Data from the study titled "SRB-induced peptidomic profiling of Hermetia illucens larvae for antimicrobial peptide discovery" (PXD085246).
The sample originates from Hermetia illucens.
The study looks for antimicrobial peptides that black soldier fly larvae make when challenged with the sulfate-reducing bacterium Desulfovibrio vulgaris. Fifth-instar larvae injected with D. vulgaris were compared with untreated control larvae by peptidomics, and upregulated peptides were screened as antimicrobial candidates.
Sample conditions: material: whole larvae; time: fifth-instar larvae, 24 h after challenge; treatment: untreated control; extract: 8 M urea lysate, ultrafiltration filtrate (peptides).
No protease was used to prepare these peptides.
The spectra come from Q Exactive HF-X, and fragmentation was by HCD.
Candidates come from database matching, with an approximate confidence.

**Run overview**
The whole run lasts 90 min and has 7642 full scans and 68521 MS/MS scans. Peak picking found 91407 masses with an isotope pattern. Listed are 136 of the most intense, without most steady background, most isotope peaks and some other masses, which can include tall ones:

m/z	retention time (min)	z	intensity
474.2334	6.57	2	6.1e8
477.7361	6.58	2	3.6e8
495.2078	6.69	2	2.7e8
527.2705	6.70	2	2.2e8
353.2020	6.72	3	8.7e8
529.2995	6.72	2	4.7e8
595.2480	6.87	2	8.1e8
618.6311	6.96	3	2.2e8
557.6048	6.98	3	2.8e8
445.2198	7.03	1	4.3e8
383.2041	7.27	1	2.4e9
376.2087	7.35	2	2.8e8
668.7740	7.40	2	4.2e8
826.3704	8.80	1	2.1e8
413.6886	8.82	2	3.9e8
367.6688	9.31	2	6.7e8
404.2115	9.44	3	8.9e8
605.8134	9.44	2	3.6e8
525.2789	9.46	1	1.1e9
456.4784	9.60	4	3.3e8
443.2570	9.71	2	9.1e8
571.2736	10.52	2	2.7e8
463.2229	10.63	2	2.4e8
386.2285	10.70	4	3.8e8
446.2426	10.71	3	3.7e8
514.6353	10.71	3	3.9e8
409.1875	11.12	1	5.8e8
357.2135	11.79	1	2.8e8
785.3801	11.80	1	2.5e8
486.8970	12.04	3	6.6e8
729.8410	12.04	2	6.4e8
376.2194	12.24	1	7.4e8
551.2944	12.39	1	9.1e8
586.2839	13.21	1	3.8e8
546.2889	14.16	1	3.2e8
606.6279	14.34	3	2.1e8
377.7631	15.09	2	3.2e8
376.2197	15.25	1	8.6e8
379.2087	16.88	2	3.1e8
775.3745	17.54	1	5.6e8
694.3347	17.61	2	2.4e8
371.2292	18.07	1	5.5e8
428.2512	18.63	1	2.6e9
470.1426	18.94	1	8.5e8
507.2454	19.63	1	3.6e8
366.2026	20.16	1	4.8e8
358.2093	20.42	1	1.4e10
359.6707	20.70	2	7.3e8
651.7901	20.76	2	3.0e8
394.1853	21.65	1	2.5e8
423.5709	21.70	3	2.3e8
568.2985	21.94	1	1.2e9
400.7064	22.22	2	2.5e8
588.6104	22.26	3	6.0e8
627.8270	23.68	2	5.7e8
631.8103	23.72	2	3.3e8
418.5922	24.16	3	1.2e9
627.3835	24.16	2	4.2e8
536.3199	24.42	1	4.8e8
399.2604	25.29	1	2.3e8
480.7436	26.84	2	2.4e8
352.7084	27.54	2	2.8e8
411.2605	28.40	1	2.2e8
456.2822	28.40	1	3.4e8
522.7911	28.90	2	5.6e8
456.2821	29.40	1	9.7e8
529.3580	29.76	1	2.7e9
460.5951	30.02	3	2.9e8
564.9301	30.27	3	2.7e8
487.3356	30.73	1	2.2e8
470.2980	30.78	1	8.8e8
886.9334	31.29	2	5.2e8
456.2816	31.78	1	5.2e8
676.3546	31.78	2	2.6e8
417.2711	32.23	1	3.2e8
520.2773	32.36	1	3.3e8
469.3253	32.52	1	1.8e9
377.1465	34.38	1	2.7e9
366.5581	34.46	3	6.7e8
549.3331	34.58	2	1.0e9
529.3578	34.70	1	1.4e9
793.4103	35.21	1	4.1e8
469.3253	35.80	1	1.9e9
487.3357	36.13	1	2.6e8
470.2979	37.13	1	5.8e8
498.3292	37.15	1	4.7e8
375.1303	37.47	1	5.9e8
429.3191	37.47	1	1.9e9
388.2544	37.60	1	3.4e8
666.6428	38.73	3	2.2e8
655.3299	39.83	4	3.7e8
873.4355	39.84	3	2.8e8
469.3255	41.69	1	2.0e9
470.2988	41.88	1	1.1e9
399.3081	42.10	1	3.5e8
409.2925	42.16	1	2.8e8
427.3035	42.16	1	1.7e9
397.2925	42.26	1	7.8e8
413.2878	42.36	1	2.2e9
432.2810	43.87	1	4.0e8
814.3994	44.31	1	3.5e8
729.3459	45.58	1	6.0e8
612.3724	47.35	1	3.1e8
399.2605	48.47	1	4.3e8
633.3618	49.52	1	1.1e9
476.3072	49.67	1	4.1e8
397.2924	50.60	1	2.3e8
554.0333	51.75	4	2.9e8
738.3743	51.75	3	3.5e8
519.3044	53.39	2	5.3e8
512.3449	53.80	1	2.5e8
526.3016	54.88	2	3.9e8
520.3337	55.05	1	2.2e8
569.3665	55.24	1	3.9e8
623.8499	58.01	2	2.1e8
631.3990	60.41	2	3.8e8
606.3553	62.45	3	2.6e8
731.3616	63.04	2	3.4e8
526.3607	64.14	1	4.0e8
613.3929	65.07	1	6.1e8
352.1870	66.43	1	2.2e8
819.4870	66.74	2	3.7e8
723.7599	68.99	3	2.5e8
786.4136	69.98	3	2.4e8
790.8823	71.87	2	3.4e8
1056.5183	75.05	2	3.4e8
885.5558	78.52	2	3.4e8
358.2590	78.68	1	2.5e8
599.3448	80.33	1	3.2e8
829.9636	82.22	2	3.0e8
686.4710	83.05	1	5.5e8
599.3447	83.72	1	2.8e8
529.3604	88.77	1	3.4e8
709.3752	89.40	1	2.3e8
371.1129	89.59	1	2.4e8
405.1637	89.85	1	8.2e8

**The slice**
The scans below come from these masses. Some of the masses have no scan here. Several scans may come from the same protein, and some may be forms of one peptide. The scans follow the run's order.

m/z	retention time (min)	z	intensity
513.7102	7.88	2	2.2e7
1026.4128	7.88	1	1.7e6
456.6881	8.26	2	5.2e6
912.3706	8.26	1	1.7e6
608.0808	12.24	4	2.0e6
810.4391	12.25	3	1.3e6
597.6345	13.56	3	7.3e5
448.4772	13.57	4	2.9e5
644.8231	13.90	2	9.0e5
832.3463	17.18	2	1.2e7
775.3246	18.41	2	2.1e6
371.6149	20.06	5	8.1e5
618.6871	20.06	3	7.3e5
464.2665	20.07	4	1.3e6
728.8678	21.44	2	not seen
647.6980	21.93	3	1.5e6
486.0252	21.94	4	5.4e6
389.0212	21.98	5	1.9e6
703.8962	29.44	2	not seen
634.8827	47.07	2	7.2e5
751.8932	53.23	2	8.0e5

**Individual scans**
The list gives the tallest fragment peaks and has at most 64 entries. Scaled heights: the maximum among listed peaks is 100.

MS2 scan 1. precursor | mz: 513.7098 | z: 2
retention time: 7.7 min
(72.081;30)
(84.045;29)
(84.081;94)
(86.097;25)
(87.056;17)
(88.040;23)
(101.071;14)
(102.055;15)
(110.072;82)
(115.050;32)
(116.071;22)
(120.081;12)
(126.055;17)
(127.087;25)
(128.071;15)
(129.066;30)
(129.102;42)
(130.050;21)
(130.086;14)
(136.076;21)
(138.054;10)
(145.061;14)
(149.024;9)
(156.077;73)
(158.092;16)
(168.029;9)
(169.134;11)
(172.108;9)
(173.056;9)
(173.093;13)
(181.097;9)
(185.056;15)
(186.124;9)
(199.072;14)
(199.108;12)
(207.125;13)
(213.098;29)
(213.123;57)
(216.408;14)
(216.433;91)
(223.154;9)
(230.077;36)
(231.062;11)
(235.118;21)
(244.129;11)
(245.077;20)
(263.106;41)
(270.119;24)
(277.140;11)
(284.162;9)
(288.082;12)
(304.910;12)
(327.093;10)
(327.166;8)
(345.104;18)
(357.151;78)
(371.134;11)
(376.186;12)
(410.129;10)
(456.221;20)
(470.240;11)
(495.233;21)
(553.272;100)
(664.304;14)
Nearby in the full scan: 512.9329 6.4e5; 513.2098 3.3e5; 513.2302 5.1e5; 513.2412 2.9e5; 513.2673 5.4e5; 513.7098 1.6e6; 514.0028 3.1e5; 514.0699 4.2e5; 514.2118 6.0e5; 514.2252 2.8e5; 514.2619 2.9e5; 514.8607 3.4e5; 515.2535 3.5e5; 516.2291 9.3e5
Labelled peaks: {"y1 +H": 156.077, "y2 +G": 213.098, "y3 +G": 270.119, "y4 +S": 357.151, "y5 +V": 456.221, "y6 +P": 553.272, "y6(2+)": 277.140, "b2 +GG": 115.050, "b3 +D": 230.077, "b4 +D": 345.104, "y7-H2O": 664.304, "b4-H2O": 327.093, "a2": 87.056, "int. VSG": 244.129, "int. PVS": 284.162, "int. GDD": 288.082, "imm V": 72.081, "imm E-H2O": 84.045, "imm D": 88.040, "imm E": 102.055, "imm H": 110.072}
Proposed peptide: GGDDEPVSGGH, confident, 99%

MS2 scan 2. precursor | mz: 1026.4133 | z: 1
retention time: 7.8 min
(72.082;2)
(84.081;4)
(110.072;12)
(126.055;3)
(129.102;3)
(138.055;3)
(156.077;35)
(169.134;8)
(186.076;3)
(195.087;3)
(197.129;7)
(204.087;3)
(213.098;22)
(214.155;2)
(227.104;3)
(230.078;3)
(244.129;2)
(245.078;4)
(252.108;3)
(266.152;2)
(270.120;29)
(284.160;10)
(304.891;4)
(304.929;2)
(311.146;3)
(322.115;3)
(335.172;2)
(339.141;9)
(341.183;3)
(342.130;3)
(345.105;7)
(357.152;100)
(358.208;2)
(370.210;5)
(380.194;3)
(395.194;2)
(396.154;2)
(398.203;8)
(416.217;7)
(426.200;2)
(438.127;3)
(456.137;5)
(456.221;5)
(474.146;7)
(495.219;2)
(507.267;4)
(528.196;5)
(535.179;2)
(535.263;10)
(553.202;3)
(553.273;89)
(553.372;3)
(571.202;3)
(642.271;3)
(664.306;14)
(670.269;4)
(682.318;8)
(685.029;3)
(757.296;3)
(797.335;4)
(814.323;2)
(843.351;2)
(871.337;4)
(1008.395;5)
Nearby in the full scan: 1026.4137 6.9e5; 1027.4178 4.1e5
Same neutral mass as scan 1, in a different charge state and at about the same time. Recurring here: scan 1's b3, b4, y1, y2, y3, y4, y5 and y6.
Labelled peaks: {"y1 +H": 156.077, "y2 +G": 213.098, "y3 +G": 270.120, "y4 +S": 357.152, "y5 +V": 456.221, "y6 +P": 553.273, "y7 +E": 682.318, "b3 +GGD": 230.078, "b4 +D": 345.105, "b5 +E": 474.146, "b6 +P": 571.202, "b7 +V": 670.269, "b8 +S": 757.296, "b9 +G": 814.323, "b10 +G": 871.337, "y2-H2O": 195.087, "y3-H2O": 252.108, "y4-H2O": 339.141, "y6-H2O": 535.263, "y7-H2O": 664.306, "b5-H2O": 456.137, "a7": 642.271, "a10": 843.351, "precursor-H2O": 1008.395, "int. PV-CO": 169.134, "int. PV": 197.129, "int. EP": 227.104, "int. VSG": 244.129, "int. DE": 245.078, "int. PVS-H2O": 266.152, "int. PVS": 284.160, "int. PVSG": 341.183, "int. DEP": 342.130, "int. PVSGG": 398.203, "imm V": 72.082, "imm H": 110.072}
Proposed peptide: GGDDEPVSGGH, confident, 99%

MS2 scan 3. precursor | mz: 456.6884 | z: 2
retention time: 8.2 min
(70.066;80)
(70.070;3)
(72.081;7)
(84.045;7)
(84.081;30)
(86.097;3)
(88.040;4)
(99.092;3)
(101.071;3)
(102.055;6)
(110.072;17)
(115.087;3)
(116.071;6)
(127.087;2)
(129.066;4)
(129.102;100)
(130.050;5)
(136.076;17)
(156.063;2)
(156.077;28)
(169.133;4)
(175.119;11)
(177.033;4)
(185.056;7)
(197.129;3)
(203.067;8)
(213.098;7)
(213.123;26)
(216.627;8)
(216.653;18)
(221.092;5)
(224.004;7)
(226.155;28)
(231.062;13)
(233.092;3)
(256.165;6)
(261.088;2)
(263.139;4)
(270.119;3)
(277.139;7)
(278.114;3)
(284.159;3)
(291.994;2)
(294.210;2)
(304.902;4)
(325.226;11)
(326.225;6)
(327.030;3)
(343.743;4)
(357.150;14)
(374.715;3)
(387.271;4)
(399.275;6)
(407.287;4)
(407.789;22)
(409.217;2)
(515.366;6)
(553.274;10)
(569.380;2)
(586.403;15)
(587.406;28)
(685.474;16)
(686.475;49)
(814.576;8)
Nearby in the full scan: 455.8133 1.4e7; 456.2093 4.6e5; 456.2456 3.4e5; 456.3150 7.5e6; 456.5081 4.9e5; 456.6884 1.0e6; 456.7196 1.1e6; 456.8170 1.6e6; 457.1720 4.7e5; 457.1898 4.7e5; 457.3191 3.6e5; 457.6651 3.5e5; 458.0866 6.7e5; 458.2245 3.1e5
Compared with scan 1, the neutral mass is about 114.04 Da lighter. The peaks in common include that scan's y1, y2, y3, y4, y6 and y6(2+). Moved by the same mass: scan 1's b4 to 231.062 (b2 here).
Labelled peaks: {"y1 +H": 156.077, "y2 +G": 213.098, "y3 +G": 270.119, "y4 +S": 357.150, "y6 +PV": 553.274, "y6(2+)": 277.139, "b2 +DD": 231.062, "a1": 88.040, "a2": 203.067, "int. PVS": 284.159, "imm P": 70.066, "imm V": 72.081, "imm E-H2O": 84.045, "imm E": 102.055, "imm H": 110.072}
Proposed peptide: DDEPVSGGH, confident, 99%

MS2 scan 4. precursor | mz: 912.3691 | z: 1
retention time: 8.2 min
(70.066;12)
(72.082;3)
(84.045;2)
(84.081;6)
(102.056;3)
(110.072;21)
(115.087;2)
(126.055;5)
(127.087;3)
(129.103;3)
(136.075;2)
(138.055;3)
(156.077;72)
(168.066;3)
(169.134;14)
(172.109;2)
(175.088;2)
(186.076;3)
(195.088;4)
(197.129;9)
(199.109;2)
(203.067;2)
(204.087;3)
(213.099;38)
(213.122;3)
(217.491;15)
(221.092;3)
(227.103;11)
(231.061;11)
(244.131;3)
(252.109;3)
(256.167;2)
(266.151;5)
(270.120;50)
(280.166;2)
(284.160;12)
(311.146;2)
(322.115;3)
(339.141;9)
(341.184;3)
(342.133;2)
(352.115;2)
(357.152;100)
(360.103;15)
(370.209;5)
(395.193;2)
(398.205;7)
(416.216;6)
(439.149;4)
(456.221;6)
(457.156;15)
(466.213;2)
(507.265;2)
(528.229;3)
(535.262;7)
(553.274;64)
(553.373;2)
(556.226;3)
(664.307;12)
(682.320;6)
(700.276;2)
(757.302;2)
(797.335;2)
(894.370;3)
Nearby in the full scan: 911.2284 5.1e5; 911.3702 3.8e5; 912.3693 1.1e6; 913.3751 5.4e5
Same neutral mass as scan 3, in a different charge state and at about the same time. Shared peaks include scan 3's b2, y1, y2, y3, y4 and y6.
Labelled peaks: {"y1 +H": 156.077, "y2 +G": 213.099, "y3 +G": 270.120, "y4 +S": 357.152, "y5 +V": 456.221, "y6 +P": 553.274, "y7 +E": 682.320, "b2 +DD": 231.061, "b3 +E": 360.103, "b4 +P": 457.156, "b5 +V": 556.226, "b7 +SG": 700.276, "b8 +G": 757.302, "y2-H2O": 195.088, "y3-H2O": 252.109, "y4-H2O": 339.141, "y6-H2O": 535.262, "y7-H2O": 664.307, "b4-H2O": 439.149, "a2": 203.067, "a5": 528.229, "int. PV-CO": 169.134, "int. PV": 197.129, "int. EP-CO": 199.109, "int. EP": 227.103, "int. VSG": 244.131, "int. PVS-H2O": 266.151, "int. PVS": 284.160, "int. PVSG": 341.184, "int. PVSGG": 398.205, "imm P": 70.066, "imm V": 72.082, "imm E-H2O": 84.045, "imm E": 102.056, "imm H": 110.072}
Proposed peptide: DDEPVSGGH, confident, 99%

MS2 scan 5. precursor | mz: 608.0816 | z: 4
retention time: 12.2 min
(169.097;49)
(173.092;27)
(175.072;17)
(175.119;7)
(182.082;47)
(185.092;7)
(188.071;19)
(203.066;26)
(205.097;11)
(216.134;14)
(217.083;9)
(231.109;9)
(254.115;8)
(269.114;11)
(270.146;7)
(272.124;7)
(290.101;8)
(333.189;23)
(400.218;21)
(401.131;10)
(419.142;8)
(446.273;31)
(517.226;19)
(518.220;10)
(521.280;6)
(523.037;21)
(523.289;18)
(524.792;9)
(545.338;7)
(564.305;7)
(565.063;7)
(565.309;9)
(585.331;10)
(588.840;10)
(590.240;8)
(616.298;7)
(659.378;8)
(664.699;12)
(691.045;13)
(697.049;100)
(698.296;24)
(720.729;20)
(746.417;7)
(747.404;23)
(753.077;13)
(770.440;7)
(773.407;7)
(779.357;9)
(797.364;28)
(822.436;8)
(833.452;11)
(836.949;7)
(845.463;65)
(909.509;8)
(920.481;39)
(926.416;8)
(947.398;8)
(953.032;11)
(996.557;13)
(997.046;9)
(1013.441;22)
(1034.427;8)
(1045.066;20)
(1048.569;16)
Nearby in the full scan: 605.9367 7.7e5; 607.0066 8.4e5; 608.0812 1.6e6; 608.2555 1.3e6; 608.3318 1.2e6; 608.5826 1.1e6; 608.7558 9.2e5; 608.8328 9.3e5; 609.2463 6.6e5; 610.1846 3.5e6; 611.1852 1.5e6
Labelled peaks: {"y1 +R": 175.119, "y3 +SA": 333.189, "y4 +I": 446.273, "y5 +V": 545.338, "y6 +N": 659.378, "y7 +S": 746.417, "y8 +S": 833.452, "y9 +S": 920.481, "y10 +K": 1048.569, "y10(2+)": 524.792, "y11(2+) +K": 588.840, "y14(2+) +STE": 747.404, "y16(2+) +PV": 845.463, "y17(2+) +K": 909.509, "y18(2+) +S": 953.032, "y19(3+) +S": 664.699, "y20(2+) +P": 1045.066, "y20(3+)": 697.049, "y21(3+) +A": 720.729, "y22(3+) +P": 753.077, "y22(4+)": 565.063, "b2 +TA": 173.092, "b3 +P": 270.146, "y16-NH3(2+)": 836.949, "int. AP": 169.097, "int. SS": 175.072, "int. PS": 185.092, "int. SK": 216.134, "int. PSS-H2O": 254.115, "int. PSS": 272.124, "int. PSSK": 400.218, "y22(4+)+i": 565.309}
Proposed peptide: TAPAPSSKPVSTEKKSSSNVISAR, confident, 99%

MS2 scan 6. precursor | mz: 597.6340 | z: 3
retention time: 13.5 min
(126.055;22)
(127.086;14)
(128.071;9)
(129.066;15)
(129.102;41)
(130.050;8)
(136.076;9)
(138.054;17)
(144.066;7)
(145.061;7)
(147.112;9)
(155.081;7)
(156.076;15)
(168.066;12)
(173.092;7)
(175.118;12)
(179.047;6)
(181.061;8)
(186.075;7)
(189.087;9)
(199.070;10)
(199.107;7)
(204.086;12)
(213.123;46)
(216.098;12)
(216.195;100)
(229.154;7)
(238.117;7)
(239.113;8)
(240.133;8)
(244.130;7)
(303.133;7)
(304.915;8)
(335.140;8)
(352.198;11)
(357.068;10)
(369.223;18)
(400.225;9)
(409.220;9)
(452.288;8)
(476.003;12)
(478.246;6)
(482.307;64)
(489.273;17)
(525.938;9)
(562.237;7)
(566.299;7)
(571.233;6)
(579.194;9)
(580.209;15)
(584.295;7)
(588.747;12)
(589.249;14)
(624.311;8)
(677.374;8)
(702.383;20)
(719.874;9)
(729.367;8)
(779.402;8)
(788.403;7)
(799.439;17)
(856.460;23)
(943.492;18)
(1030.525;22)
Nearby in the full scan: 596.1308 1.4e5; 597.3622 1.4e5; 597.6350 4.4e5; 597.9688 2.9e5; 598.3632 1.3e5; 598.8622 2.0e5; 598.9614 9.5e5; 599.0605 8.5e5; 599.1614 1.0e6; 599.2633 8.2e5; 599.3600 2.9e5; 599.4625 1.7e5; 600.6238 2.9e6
Labelled peaks: {"y1 +R": 175.118, "y5": 489.273, "y8 +GGV": 702.383, "y9 +P": 799.439, "y9(2+)": 400.225, "y10 +G": 856.460, "y11 +S": 943.492, "y12 +S": 1030.525, "y13(2+) +H": 584.295, "y16(2+) +TAV": 719.874, "y17(2+) +H": 788.403, "y17(3+)": 525.938, "b2 +SQ": 216.098, "b6": 624.311, "y17-H2O(2+)": 779.402, "b2-NH3": 199.070, "int. HTAV": 409.220}
Proposed peptide: SQHTAVHSSGPGGVGLGSR, confident, 99%

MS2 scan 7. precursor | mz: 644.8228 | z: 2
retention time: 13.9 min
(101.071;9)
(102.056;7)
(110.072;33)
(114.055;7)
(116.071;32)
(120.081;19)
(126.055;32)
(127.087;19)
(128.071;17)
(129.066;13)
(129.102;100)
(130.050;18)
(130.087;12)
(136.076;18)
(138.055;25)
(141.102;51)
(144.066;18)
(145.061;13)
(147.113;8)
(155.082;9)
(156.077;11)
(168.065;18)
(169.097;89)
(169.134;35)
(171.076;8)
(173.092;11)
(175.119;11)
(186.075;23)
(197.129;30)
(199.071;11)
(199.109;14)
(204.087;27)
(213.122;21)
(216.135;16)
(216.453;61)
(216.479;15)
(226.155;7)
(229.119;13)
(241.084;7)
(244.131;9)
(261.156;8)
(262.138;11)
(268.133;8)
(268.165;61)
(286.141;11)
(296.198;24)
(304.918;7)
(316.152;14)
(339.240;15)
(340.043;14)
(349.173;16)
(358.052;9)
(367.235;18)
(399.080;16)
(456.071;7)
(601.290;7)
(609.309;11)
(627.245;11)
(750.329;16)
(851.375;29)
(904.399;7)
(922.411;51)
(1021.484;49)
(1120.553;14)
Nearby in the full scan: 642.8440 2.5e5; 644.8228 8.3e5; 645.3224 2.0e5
Labelled peaks: {"y2 +KD": 262.138, "y3 +S": 349.173, "y7": 750.329, "y8 +T": 851.375, "y9 +A": 922.411, "y10 +V": 1021.484, "y11 +V": 1120.553, "y12(2+) +P": 609.309, "b2 +AP": 169.097, "b3 +V": 268.165, "b4 +V": 367.235, "y2-H2O": 244.131, "y9-H2O": 904.399, "a2": 141.102, "a4": 339.240, "int. PVV": 296.198, "imm E": 102.056}
Proposed peptide: APVVATTNGESKD, confident, 99%

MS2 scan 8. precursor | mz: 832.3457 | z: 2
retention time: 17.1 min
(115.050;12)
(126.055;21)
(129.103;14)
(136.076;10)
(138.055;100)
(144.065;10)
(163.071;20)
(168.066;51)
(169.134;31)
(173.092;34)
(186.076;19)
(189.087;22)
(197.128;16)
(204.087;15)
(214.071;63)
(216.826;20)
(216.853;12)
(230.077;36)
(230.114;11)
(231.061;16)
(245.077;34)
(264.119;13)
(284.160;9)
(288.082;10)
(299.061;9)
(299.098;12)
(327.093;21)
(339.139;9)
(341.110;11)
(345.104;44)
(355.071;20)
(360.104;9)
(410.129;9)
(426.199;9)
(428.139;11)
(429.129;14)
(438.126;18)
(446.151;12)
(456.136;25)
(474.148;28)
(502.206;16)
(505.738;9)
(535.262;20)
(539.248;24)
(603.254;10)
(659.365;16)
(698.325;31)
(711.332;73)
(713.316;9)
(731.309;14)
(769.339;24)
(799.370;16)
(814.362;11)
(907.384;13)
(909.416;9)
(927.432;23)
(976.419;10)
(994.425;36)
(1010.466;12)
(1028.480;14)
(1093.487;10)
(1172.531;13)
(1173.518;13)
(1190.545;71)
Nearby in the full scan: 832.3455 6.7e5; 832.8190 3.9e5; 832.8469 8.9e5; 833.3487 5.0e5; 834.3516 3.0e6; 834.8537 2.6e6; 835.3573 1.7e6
Compared with scan 2, the neutral mass is about 637.27 Da heavier. Shared peaks include that scan's b3, b4 and b5. Moved by the same mass: scan 2's y3 to 907.384 (y9 here), y4 to 994.425 (y10 here), y5 to 1093.487 (y11 here), y6 to 1190.545 (y12 here).
Labelled peaks: {"y2 +SG": 163.071, "y3 +T": 264.119, "y9": 907.384, "y10 +S": 994.425, "y11 +V": 1093.487, "y12 +P": 1190.545, "b2 +GG": 115.050, "b3 +D": 230.077, "b4 +D": 345.104, "b5 +E": 474.148, "y10-H2O": 976.419, "y12-H2O": 1172.531, "y12-NH3": 1173.518, "b4-H2O": 327.093, "b5-H2O": 456.136, "a5": 446.151, "int. PVS": 284.160, "int. GDD": 288.082, "int. SGGH": 339.139, "int. DDE": 360.104, "int. PVSGGH": 535.262, "imm Y": 136.076}
Proposed peptide: GGDDEPVSGGHYTQTSG, confident, 99%

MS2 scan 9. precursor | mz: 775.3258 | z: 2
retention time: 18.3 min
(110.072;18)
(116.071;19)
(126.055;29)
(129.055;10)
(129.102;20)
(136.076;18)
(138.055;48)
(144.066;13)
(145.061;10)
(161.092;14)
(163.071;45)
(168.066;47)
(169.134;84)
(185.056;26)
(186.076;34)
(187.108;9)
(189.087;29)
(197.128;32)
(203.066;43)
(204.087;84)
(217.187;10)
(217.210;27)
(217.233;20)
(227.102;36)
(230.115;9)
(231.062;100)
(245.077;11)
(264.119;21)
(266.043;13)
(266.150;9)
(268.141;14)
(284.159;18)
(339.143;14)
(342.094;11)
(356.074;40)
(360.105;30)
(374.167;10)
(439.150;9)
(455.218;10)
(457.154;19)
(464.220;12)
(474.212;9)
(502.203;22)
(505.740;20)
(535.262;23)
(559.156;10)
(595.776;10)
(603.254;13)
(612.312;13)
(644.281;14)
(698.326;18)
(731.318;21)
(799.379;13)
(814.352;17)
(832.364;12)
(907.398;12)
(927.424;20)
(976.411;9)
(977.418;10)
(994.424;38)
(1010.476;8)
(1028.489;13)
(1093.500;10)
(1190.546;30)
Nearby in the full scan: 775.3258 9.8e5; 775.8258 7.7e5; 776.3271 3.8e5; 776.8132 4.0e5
Against scan 8, this peptide measures about 114.04 Da lighter. Shared peaks include scan 8's y2, y3, y9, y10, y11 and y12. Moved by the same mass: that scan's b4 to 231.062 (b2 here), b5 to 360.105 (b3 here).
Labelled peaks: {"y2 +SG": 163.071, "y3 +T": 264.119, "y9": 907.398, "y10 +S": 994.424, "y11 +V": 1093.500, "y12 +P": 1190.546, "y12(2+)": 595.776, "b2 +DD": 231.062, "b3 +E": 360.105, "b4 +P": 457.154, "y2-H2O": 145.061, "y4-H2O": 374.167, "y8-H2O": 832.364, "y10-H2O": 976.411, "b3-H2O": 342.094, "b4-H2O": 439.150, "a2": 203.066, "int. PVS-H2O": 266.150, "int. PVS": 284.159, "int. SGGH": 339.143, "int. PVSGGH": 535.262, "imm H": 110.072, "imm Y": 136.076, "y10-H2O+i": 977.418}
Proposed peptide: DDEPVSGGHYTQTSG, confident, 99%

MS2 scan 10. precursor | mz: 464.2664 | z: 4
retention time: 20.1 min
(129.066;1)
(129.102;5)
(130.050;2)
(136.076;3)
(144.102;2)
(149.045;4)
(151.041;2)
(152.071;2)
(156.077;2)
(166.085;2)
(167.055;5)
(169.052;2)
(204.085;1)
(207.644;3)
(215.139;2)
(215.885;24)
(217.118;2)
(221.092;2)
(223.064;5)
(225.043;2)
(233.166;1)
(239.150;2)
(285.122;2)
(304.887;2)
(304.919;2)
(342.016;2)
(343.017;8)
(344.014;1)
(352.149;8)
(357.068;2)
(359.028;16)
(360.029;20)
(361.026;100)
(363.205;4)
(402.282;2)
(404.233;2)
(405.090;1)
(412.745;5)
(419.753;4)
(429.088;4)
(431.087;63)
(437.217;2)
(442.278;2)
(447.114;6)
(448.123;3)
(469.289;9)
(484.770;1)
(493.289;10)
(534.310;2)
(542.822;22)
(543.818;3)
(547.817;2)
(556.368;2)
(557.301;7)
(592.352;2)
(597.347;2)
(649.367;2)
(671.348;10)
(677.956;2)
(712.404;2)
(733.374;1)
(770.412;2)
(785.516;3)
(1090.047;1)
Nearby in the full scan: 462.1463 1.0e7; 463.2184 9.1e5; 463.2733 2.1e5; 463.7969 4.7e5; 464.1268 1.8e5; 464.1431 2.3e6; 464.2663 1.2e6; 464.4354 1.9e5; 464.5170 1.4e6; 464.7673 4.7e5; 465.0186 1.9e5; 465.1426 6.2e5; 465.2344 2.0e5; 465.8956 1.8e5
Labelled peaks: {"y3 +KRV": 402.282, "y6(2+) +HRE": 412.745, "y7(2+) +L": 469.289, "y8(2+) +F": 542.822, "y9(2+) +V": 592.352, "y10(2+) +N": 649.367, "b4": 442.278, "b5 +D": 557.301, "b6 +N": 671.348, "b7 +V": 770.412, "y6-NH3(2+)": 404.233, "y8-NH3(2+)": 534.310, "b2-NH3": 239.150}
Proposed peptide: VRSVDNVFLHREKRV, confident, 99%

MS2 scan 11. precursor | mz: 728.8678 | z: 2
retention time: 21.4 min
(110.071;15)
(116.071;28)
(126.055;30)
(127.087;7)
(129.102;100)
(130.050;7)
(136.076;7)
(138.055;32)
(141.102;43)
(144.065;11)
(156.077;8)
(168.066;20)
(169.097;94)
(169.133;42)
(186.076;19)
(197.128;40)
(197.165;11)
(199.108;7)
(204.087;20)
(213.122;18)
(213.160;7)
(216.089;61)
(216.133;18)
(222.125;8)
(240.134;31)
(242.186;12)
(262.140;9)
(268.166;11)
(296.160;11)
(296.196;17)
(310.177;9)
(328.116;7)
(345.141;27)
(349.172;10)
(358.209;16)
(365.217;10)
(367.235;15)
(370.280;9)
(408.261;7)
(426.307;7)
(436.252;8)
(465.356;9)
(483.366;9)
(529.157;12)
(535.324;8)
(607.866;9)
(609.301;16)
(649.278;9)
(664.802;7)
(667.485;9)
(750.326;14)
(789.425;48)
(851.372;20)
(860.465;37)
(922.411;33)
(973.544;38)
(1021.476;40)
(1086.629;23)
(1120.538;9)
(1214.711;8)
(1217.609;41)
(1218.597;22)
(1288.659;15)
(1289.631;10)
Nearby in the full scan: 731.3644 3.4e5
Against scan 7, the neutral mass is about 168.09 Da heavier. Recurring here: scan 7's y2, y3, y7, y8, y9, y10, y11 and y12(2+). Shifted by that mass: scan 7's b3 to 436.252 (b5 here), b4 to 535.324 (b6 here).
Labelled peaks: {"y2 +KD": 262.140, "y3 +S": 349.172, "y6 +NGE": 649.278, "y7 +T": 750.326, "y8 +T": 851.372, "y9 +A": 922.411, "y10 +V": 1021.476, "y11 +V": 1120.538, "y12 +P": 1217.609, "y12(2+)": 609.301, "b2 +AP": 169.097, "b3 +A": 240.134, "b5 +PV": 436.252, "b6 +V": 535.324, "b3-H2O": 222.125, "a2": 141.102, "a5": 408.261, "int. APV": 268.166, "int. PVV": 296.196, "int. PAPV": 365.217, "int. APVV": 367.235}
Proposed peptide: APAPVVATTNGESKD, confident, 99%

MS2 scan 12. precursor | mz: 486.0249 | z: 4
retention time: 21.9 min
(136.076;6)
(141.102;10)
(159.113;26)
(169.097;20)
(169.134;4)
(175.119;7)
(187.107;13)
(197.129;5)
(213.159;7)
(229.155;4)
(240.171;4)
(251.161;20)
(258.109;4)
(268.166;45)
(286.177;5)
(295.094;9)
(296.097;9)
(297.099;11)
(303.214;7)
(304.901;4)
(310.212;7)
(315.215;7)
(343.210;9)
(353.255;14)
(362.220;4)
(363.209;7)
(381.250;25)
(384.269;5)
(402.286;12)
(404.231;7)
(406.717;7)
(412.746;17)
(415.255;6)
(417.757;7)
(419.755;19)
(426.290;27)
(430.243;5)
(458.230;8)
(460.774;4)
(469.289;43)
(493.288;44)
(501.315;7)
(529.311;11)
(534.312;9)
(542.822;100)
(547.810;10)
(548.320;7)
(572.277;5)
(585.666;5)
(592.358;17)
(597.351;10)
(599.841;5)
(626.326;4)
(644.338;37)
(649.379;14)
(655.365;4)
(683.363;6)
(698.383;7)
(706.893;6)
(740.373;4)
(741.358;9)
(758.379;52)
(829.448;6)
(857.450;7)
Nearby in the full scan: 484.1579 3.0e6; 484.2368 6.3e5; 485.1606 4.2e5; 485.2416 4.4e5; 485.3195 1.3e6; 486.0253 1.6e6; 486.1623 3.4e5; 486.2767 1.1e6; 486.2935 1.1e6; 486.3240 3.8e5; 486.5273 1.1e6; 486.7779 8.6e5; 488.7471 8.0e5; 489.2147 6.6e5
Against scan 10, this peptide measures about 87.03 Da heavier. Recurring here: scan 10's y3, y6(2+), y7(2+), y8(2+), y9(2+) and y10(2+). Shifted by that mass: that scan's b4 to 529.311 (b5 here), b5 to 644.338 (b6 here), b6 to 758.379 (b7 here), b7 to 857.450 (b8 here).
Labelled peaks: {"y3 +KRV": 402.286, "y6(2+) +HRE": 412.746, "y7(2+) +L": 469.289, "y8(2+) +F": 542.822, "y8(3+)": 362.220, "y9(2+) +V": 592.358, "y10(2+) +N": 649.379, "y11(2+) +D": 706.893, "y14(3+) +RSV": 585.666, "b2 +SV": 187.107, "b3 +R": 343.210, "b4 +S": 430.243, "b5 +V": 529.311, "b6 +D": 644.338, "b7 +N": 758.379, "b8 +V": 857.450, "y6-NH3(2+)": 404.231, "y7-NH3(2+)": 460.774, "y8-NH3(2+)": 534.312, "y11-NH3(2+)": 698.383, "b2-H2O": 169.097, "b6-H2O": 626.326, "b7-H2O": 740.373, "b7-NH3": 741.358, "a2": 159.113, "a3": 315.215, "a5": 501.315}
Proposed peptide: SVRSVDNVFLHREKRV, confident, 99%

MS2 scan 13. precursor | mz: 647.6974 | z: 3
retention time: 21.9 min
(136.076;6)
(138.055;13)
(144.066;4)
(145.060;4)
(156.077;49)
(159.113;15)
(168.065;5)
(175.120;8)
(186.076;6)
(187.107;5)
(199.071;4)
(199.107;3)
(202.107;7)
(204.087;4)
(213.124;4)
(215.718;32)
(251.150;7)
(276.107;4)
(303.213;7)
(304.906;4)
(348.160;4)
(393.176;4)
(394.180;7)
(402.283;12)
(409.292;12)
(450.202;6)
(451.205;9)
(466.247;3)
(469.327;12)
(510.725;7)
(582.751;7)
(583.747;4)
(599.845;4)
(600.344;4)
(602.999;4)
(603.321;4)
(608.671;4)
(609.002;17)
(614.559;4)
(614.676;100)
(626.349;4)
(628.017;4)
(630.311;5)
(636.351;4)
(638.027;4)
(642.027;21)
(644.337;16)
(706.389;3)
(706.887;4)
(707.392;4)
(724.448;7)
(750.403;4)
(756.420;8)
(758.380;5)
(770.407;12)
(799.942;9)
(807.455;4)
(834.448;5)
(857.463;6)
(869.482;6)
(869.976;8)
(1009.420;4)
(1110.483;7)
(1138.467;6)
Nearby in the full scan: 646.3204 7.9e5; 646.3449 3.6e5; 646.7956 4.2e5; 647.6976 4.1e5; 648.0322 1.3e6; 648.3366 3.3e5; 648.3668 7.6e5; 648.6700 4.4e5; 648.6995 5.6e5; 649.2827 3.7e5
Same neutral mass as scan 12, at another charge and at about the same time. Shared peaks include scan 12's b2, b6, b7, y3 and y11(2+).
Labelled peaks: {"y3 +KRV": 402.283, "y11(2+)": 706.887, "y12(2+) +V": 756.420, "y13(2+) +S": 799.942, "b2 +SV": 187.107, "b6": 644.337, "b7 +N": 758.380, "b13(2+)": 770.407, "b14(2+) +K": 834.448, "y6-NH3": 807.455, "y14-NH3(2+)": 869.482, "a2": 159.113, "precursor-NH3(3+)": 642.027, "y11(2+)+i": 707.392, "y14-NH3(2+)+i": 869.976}
Proposed peptide: SVRSVDNVFLHREKRV, confident, 99%

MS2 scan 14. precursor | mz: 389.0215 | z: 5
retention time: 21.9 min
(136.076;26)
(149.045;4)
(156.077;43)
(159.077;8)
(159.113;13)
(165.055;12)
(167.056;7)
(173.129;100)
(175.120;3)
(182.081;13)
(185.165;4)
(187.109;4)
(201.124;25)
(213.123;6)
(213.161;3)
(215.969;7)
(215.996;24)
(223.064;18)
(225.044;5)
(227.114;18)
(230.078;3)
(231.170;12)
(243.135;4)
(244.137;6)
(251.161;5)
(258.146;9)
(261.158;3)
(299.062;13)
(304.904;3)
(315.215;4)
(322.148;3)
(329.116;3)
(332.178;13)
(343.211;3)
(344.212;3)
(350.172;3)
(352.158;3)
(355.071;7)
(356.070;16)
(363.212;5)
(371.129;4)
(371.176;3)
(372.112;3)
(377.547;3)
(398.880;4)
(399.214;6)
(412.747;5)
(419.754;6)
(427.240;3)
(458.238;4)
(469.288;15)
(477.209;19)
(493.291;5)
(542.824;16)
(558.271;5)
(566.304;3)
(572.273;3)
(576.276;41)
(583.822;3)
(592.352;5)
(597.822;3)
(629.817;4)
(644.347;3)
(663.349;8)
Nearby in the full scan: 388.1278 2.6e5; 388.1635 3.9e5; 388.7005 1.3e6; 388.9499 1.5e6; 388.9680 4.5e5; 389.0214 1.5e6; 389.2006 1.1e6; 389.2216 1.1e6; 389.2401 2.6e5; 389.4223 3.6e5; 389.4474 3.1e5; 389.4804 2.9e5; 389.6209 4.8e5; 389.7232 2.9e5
Same neutral mass as scan 12, in a different charge state and at about the same time. Shared peaks include that scan's b2, b3, b6, y6(2+), y7(2+), y8(2+) and y9(2+).
Labelled peaks: {"y5(2+)": 344.212, "y6(2+) +H": 412.747, "y7(2+) +L": 469.288, "y8(2+) +F": 542.824, "y9(2+) +V": 592.352, "b2 +SV": 187.109, "b3 +R": 343.211, "b6 +SVD": 644.347, "b7-NH3(2+)": 371.176, "a2": 159.113, "a3": 315.215}
Proposed peptide: SVRSVDNVFLHREKRV, probable, 90%

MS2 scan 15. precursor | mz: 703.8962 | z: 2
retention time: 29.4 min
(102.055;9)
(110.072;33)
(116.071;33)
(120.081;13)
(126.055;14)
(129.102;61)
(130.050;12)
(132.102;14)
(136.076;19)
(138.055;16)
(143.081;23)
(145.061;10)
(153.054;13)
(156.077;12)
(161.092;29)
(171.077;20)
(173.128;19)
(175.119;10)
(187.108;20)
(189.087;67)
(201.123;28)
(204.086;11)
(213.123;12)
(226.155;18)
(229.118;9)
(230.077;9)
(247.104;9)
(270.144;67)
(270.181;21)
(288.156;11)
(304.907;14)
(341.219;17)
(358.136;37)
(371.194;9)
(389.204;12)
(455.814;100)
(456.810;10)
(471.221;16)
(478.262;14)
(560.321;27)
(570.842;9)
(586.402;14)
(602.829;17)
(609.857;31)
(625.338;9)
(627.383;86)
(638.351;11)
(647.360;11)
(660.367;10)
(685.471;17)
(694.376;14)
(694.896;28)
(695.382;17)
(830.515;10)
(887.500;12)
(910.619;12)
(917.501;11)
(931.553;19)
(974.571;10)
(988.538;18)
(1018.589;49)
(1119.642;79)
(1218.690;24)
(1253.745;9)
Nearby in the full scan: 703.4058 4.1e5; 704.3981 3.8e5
Labelled peaks: {"y1 +L": 132.102, "y7": 830.515, "y8 +T": 931.553, "y9 +S": 1018.589, "y10 +T": 1119.642, "y10(2+)": 560.321, "y11 +V": 1218.690, "y11(2+)": 609.857, "b2 +ST": 189.087, "b3 +V": 288.156, "b4 +T": 389.204, "b9": 974.571, "b11(2+) +TE": 602.829, "b12(2+) +A": 638.351, "b2-H2O": 171.077, "b3-H2O": 270.144, "b4-H2O": 371.194, "a2": 161.092, "precursor-H2O(2+)": 694.896, "precursor-NH3(2+)": 695.382, "imm E": 102.055}
Proposed peptide: STVTSTLRKTEAL, confident, 99%

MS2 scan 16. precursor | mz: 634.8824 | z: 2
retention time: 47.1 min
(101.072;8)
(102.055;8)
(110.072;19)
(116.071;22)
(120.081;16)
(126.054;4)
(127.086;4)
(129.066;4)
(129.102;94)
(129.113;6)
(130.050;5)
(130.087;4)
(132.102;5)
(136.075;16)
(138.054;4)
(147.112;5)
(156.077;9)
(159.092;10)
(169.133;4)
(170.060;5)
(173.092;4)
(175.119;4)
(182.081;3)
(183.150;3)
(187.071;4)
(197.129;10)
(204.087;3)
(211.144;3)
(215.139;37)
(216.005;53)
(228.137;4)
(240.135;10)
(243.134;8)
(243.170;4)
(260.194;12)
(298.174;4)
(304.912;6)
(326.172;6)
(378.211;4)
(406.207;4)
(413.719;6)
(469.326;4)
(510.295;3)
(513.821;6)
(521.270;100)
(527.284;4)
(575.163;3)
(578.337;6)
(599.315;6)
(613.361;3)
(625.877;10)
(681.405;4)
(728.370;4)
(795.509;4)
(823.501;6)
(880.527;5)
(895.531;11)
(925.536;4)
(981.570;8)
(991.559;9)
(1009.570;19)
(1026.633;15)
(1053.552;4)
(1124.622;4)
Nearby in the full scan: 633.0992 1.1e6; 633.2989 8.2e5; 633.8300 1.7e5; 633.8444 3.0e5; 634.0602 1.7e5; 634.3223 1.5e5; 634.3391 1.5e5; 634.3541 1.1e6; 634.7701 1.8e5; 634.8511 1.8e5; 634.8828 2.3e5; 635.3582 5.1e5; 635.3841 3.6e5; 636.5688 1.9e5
Labelled peaks: {"y1 +L": 132.102, "y2 +K": 260.194, "y9": 1026.633, "y9(2+)": 513.821, "b2 +EL": 243.134, "b5 +TIR": 613.361, "b7 +PI": 823.501, "b8 +G": 880.527, "b9 +E": 1009.570, "y2-NH3": 243.170, "b3-H2O": 326.172, "b9-H2O": 991.559, "a1": 102.055, "a2": 215.139, "a7": 795.509, "a9": 981.570, "precursor-H2O(2+)": 625.877, "imm R": 129.113}
Proposed peptide: ELTIRPIGEKL, probable, 95%

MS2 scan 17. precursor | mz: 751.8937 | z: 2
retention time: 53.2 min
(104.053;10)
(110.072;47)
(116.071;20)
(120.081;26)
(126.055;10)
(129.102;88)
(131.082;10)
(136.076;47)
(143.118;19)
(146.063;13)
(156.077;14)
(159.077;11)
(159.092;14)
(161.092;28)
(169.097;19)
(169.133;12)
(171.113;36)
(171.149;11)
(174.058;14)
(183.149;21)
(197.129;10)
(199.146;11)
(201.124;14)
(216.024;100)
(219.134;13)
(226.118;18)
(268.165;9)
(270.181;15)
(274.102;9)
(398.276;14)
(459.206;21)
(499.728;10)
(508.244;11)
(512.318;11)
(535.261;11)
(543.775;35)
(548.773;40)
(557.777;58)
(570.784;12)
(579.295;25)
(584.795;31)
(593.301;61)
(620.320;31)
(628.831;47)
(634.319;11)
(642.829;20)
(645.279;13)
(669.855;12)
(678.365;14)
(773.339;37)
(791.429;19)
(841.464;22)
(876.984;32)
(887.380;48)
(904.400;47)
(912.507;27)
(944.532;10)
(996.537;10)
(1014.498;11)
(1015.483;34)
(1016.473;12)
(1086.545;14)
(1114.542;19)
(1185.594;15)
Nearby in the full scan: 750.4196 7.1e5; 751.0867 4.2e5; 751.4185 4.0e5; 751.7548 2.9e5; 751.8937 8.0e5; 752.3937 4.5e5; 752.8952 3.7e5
Labelled peaks: {"y2 +VT": 219.134, "b1 +[Acetyl]-M": 174.058, "b3 +ER": 459.206, "b4 +W": 645.279, "b5 +Q": 773.339, "b6 +N": 887.380, "b7 +K": 1015.483, "b7(2+)": 508.244, "b8 +V": 1114.542, "b8(2+)": 557.777, "b9 +A": 1185.594, "b9(2+)": 593.301, "b10(2+) +V": 642.829, "y2-H2O": 201.124, "y8-NH3": 841.464, "b7-NH3(2+)": 499.728, "b8-H2O(2+)": 548.773, "b10-NH3(2+)": 634.319, "a1": 146.063, "a8": 1086.545, "int. VAV": 270.181, "int. KVAV": 398.276, "imm M": 104.053, "imm W": 159.092}
Proposed peptide: [Acetyl]-MERWQNKVAVVT, confident, 99%

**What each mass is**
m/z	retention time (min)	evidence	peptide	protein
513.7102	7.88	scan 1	GGDDEPVSGGH	Uncharacterized protein (A0A7R8UZL1)
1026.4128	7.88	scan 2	GGDDEPVSGGH	Uncharacterized protein (A0A7R8UZL1)
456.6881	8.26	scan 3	DDEPVSGGH	Uncharacterized protein (A0A7R8UZL1)
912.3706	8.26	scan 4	DDEPVSGGH	Uncharacterized protein (A0A7R8UZL1)
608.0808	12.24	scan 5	TAPAPSSKPVSTEKKSSSNVISAR	Uncharacterized protein (A0A7R8U9G3)
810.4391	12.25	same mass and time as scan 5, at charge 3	TAPAPSSKPVSTEKKSSSNVISAR	Uncharacterized protein (A0A7R8U9G3)
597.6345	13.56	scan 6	SQHTAVHSSGPGGVGLGSR	Uncharacterized protein (A0A7R8UZL1)
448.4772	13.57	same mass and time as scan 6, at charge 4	SQHTAVHSSGPGGVGLGSR	Uncharacterized protein (A0A7R8UZL1)
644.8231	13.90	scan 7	APVVATTNGESKD	Uncharacterized protein (A0A7R8U9G3)
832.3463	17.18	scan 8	GGDDEPVSGGHYTQTSG	Uncharacterized protein (A0A7R8UZL1)
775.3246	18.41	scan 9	DDEPVSGGHYTQTSG	Uncharacterized protein (A0A7R8UZL1)
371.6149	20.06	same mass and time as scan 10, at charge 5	VRSVDNVFLHREKRV	Uncharacterized protein (A0A7R8UHT7)
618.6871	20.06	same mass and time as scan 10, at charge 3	VRSVDNVFLHREKRV	Uncharacterized protein (A0A7R8UHT7)
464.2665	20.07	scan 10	VRSVDNVFLHREKRV	Uncharacterized protein (A0A7R8UHT7)
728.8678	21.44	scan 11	APAPVVATTNGESKD	Uncharacterized protein (A0A7R8U9G3)
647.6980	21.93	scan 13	SVRSVDNVFLHREKRV	Uncharacterized protein (A0A7R8UHT7)
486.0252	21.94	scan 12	SVRSVDNVFLHREKRV	Uncharacterized protein (A0A7R8UHT7)
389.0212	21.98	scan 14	SVRSVDNVFLHREKRV	Uncharacterized protein (A0A7R8UHT7)
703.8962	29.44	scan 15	STVTSTLRKTEAL	Uncharacterized protein (A0A7R8U9G3)
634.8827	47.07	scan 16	ELTIRPIGEKL	Farnesol dehydrogenase (A0A7R8UE58)
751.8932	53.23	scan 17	[Acetyl]-MERWQNKVAVVT	Farnesol dehydrogenase (A0A7R8UE58)

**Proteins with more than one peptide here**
- Scans 1, 2, 3, 4, 6, 8 and 9: 5 peptides of Uncharacterized protein (HERILL_LOCUS12053, A0A7R8UZL1). These scans cover residues 84-102 and 104-120 of its 137 residues.
- Scans 5, 7, 11 and 15: 4 peptides of Uncharacterized protein (HERILL_LOCUS42, A0A7R8U9G3). These scans cover residues 1121-1144, 1244-1256 and 1348-1362 of its 1362 residues.
- Scans 10, 12, 13 and 14: 2 peptides of Uncharacterized protein (HERILL_LOCUS3966, A0A7R8UHT7). These scans cover residues 496-511 of its 520 residues.
- Scans 16 and 17: 2 peptides of Farnesol dehydrogenase (HERILL_LOCUS2296, A0A7R8UE58). These scans cover residues 1-12 and 240-250 of its 250 residues.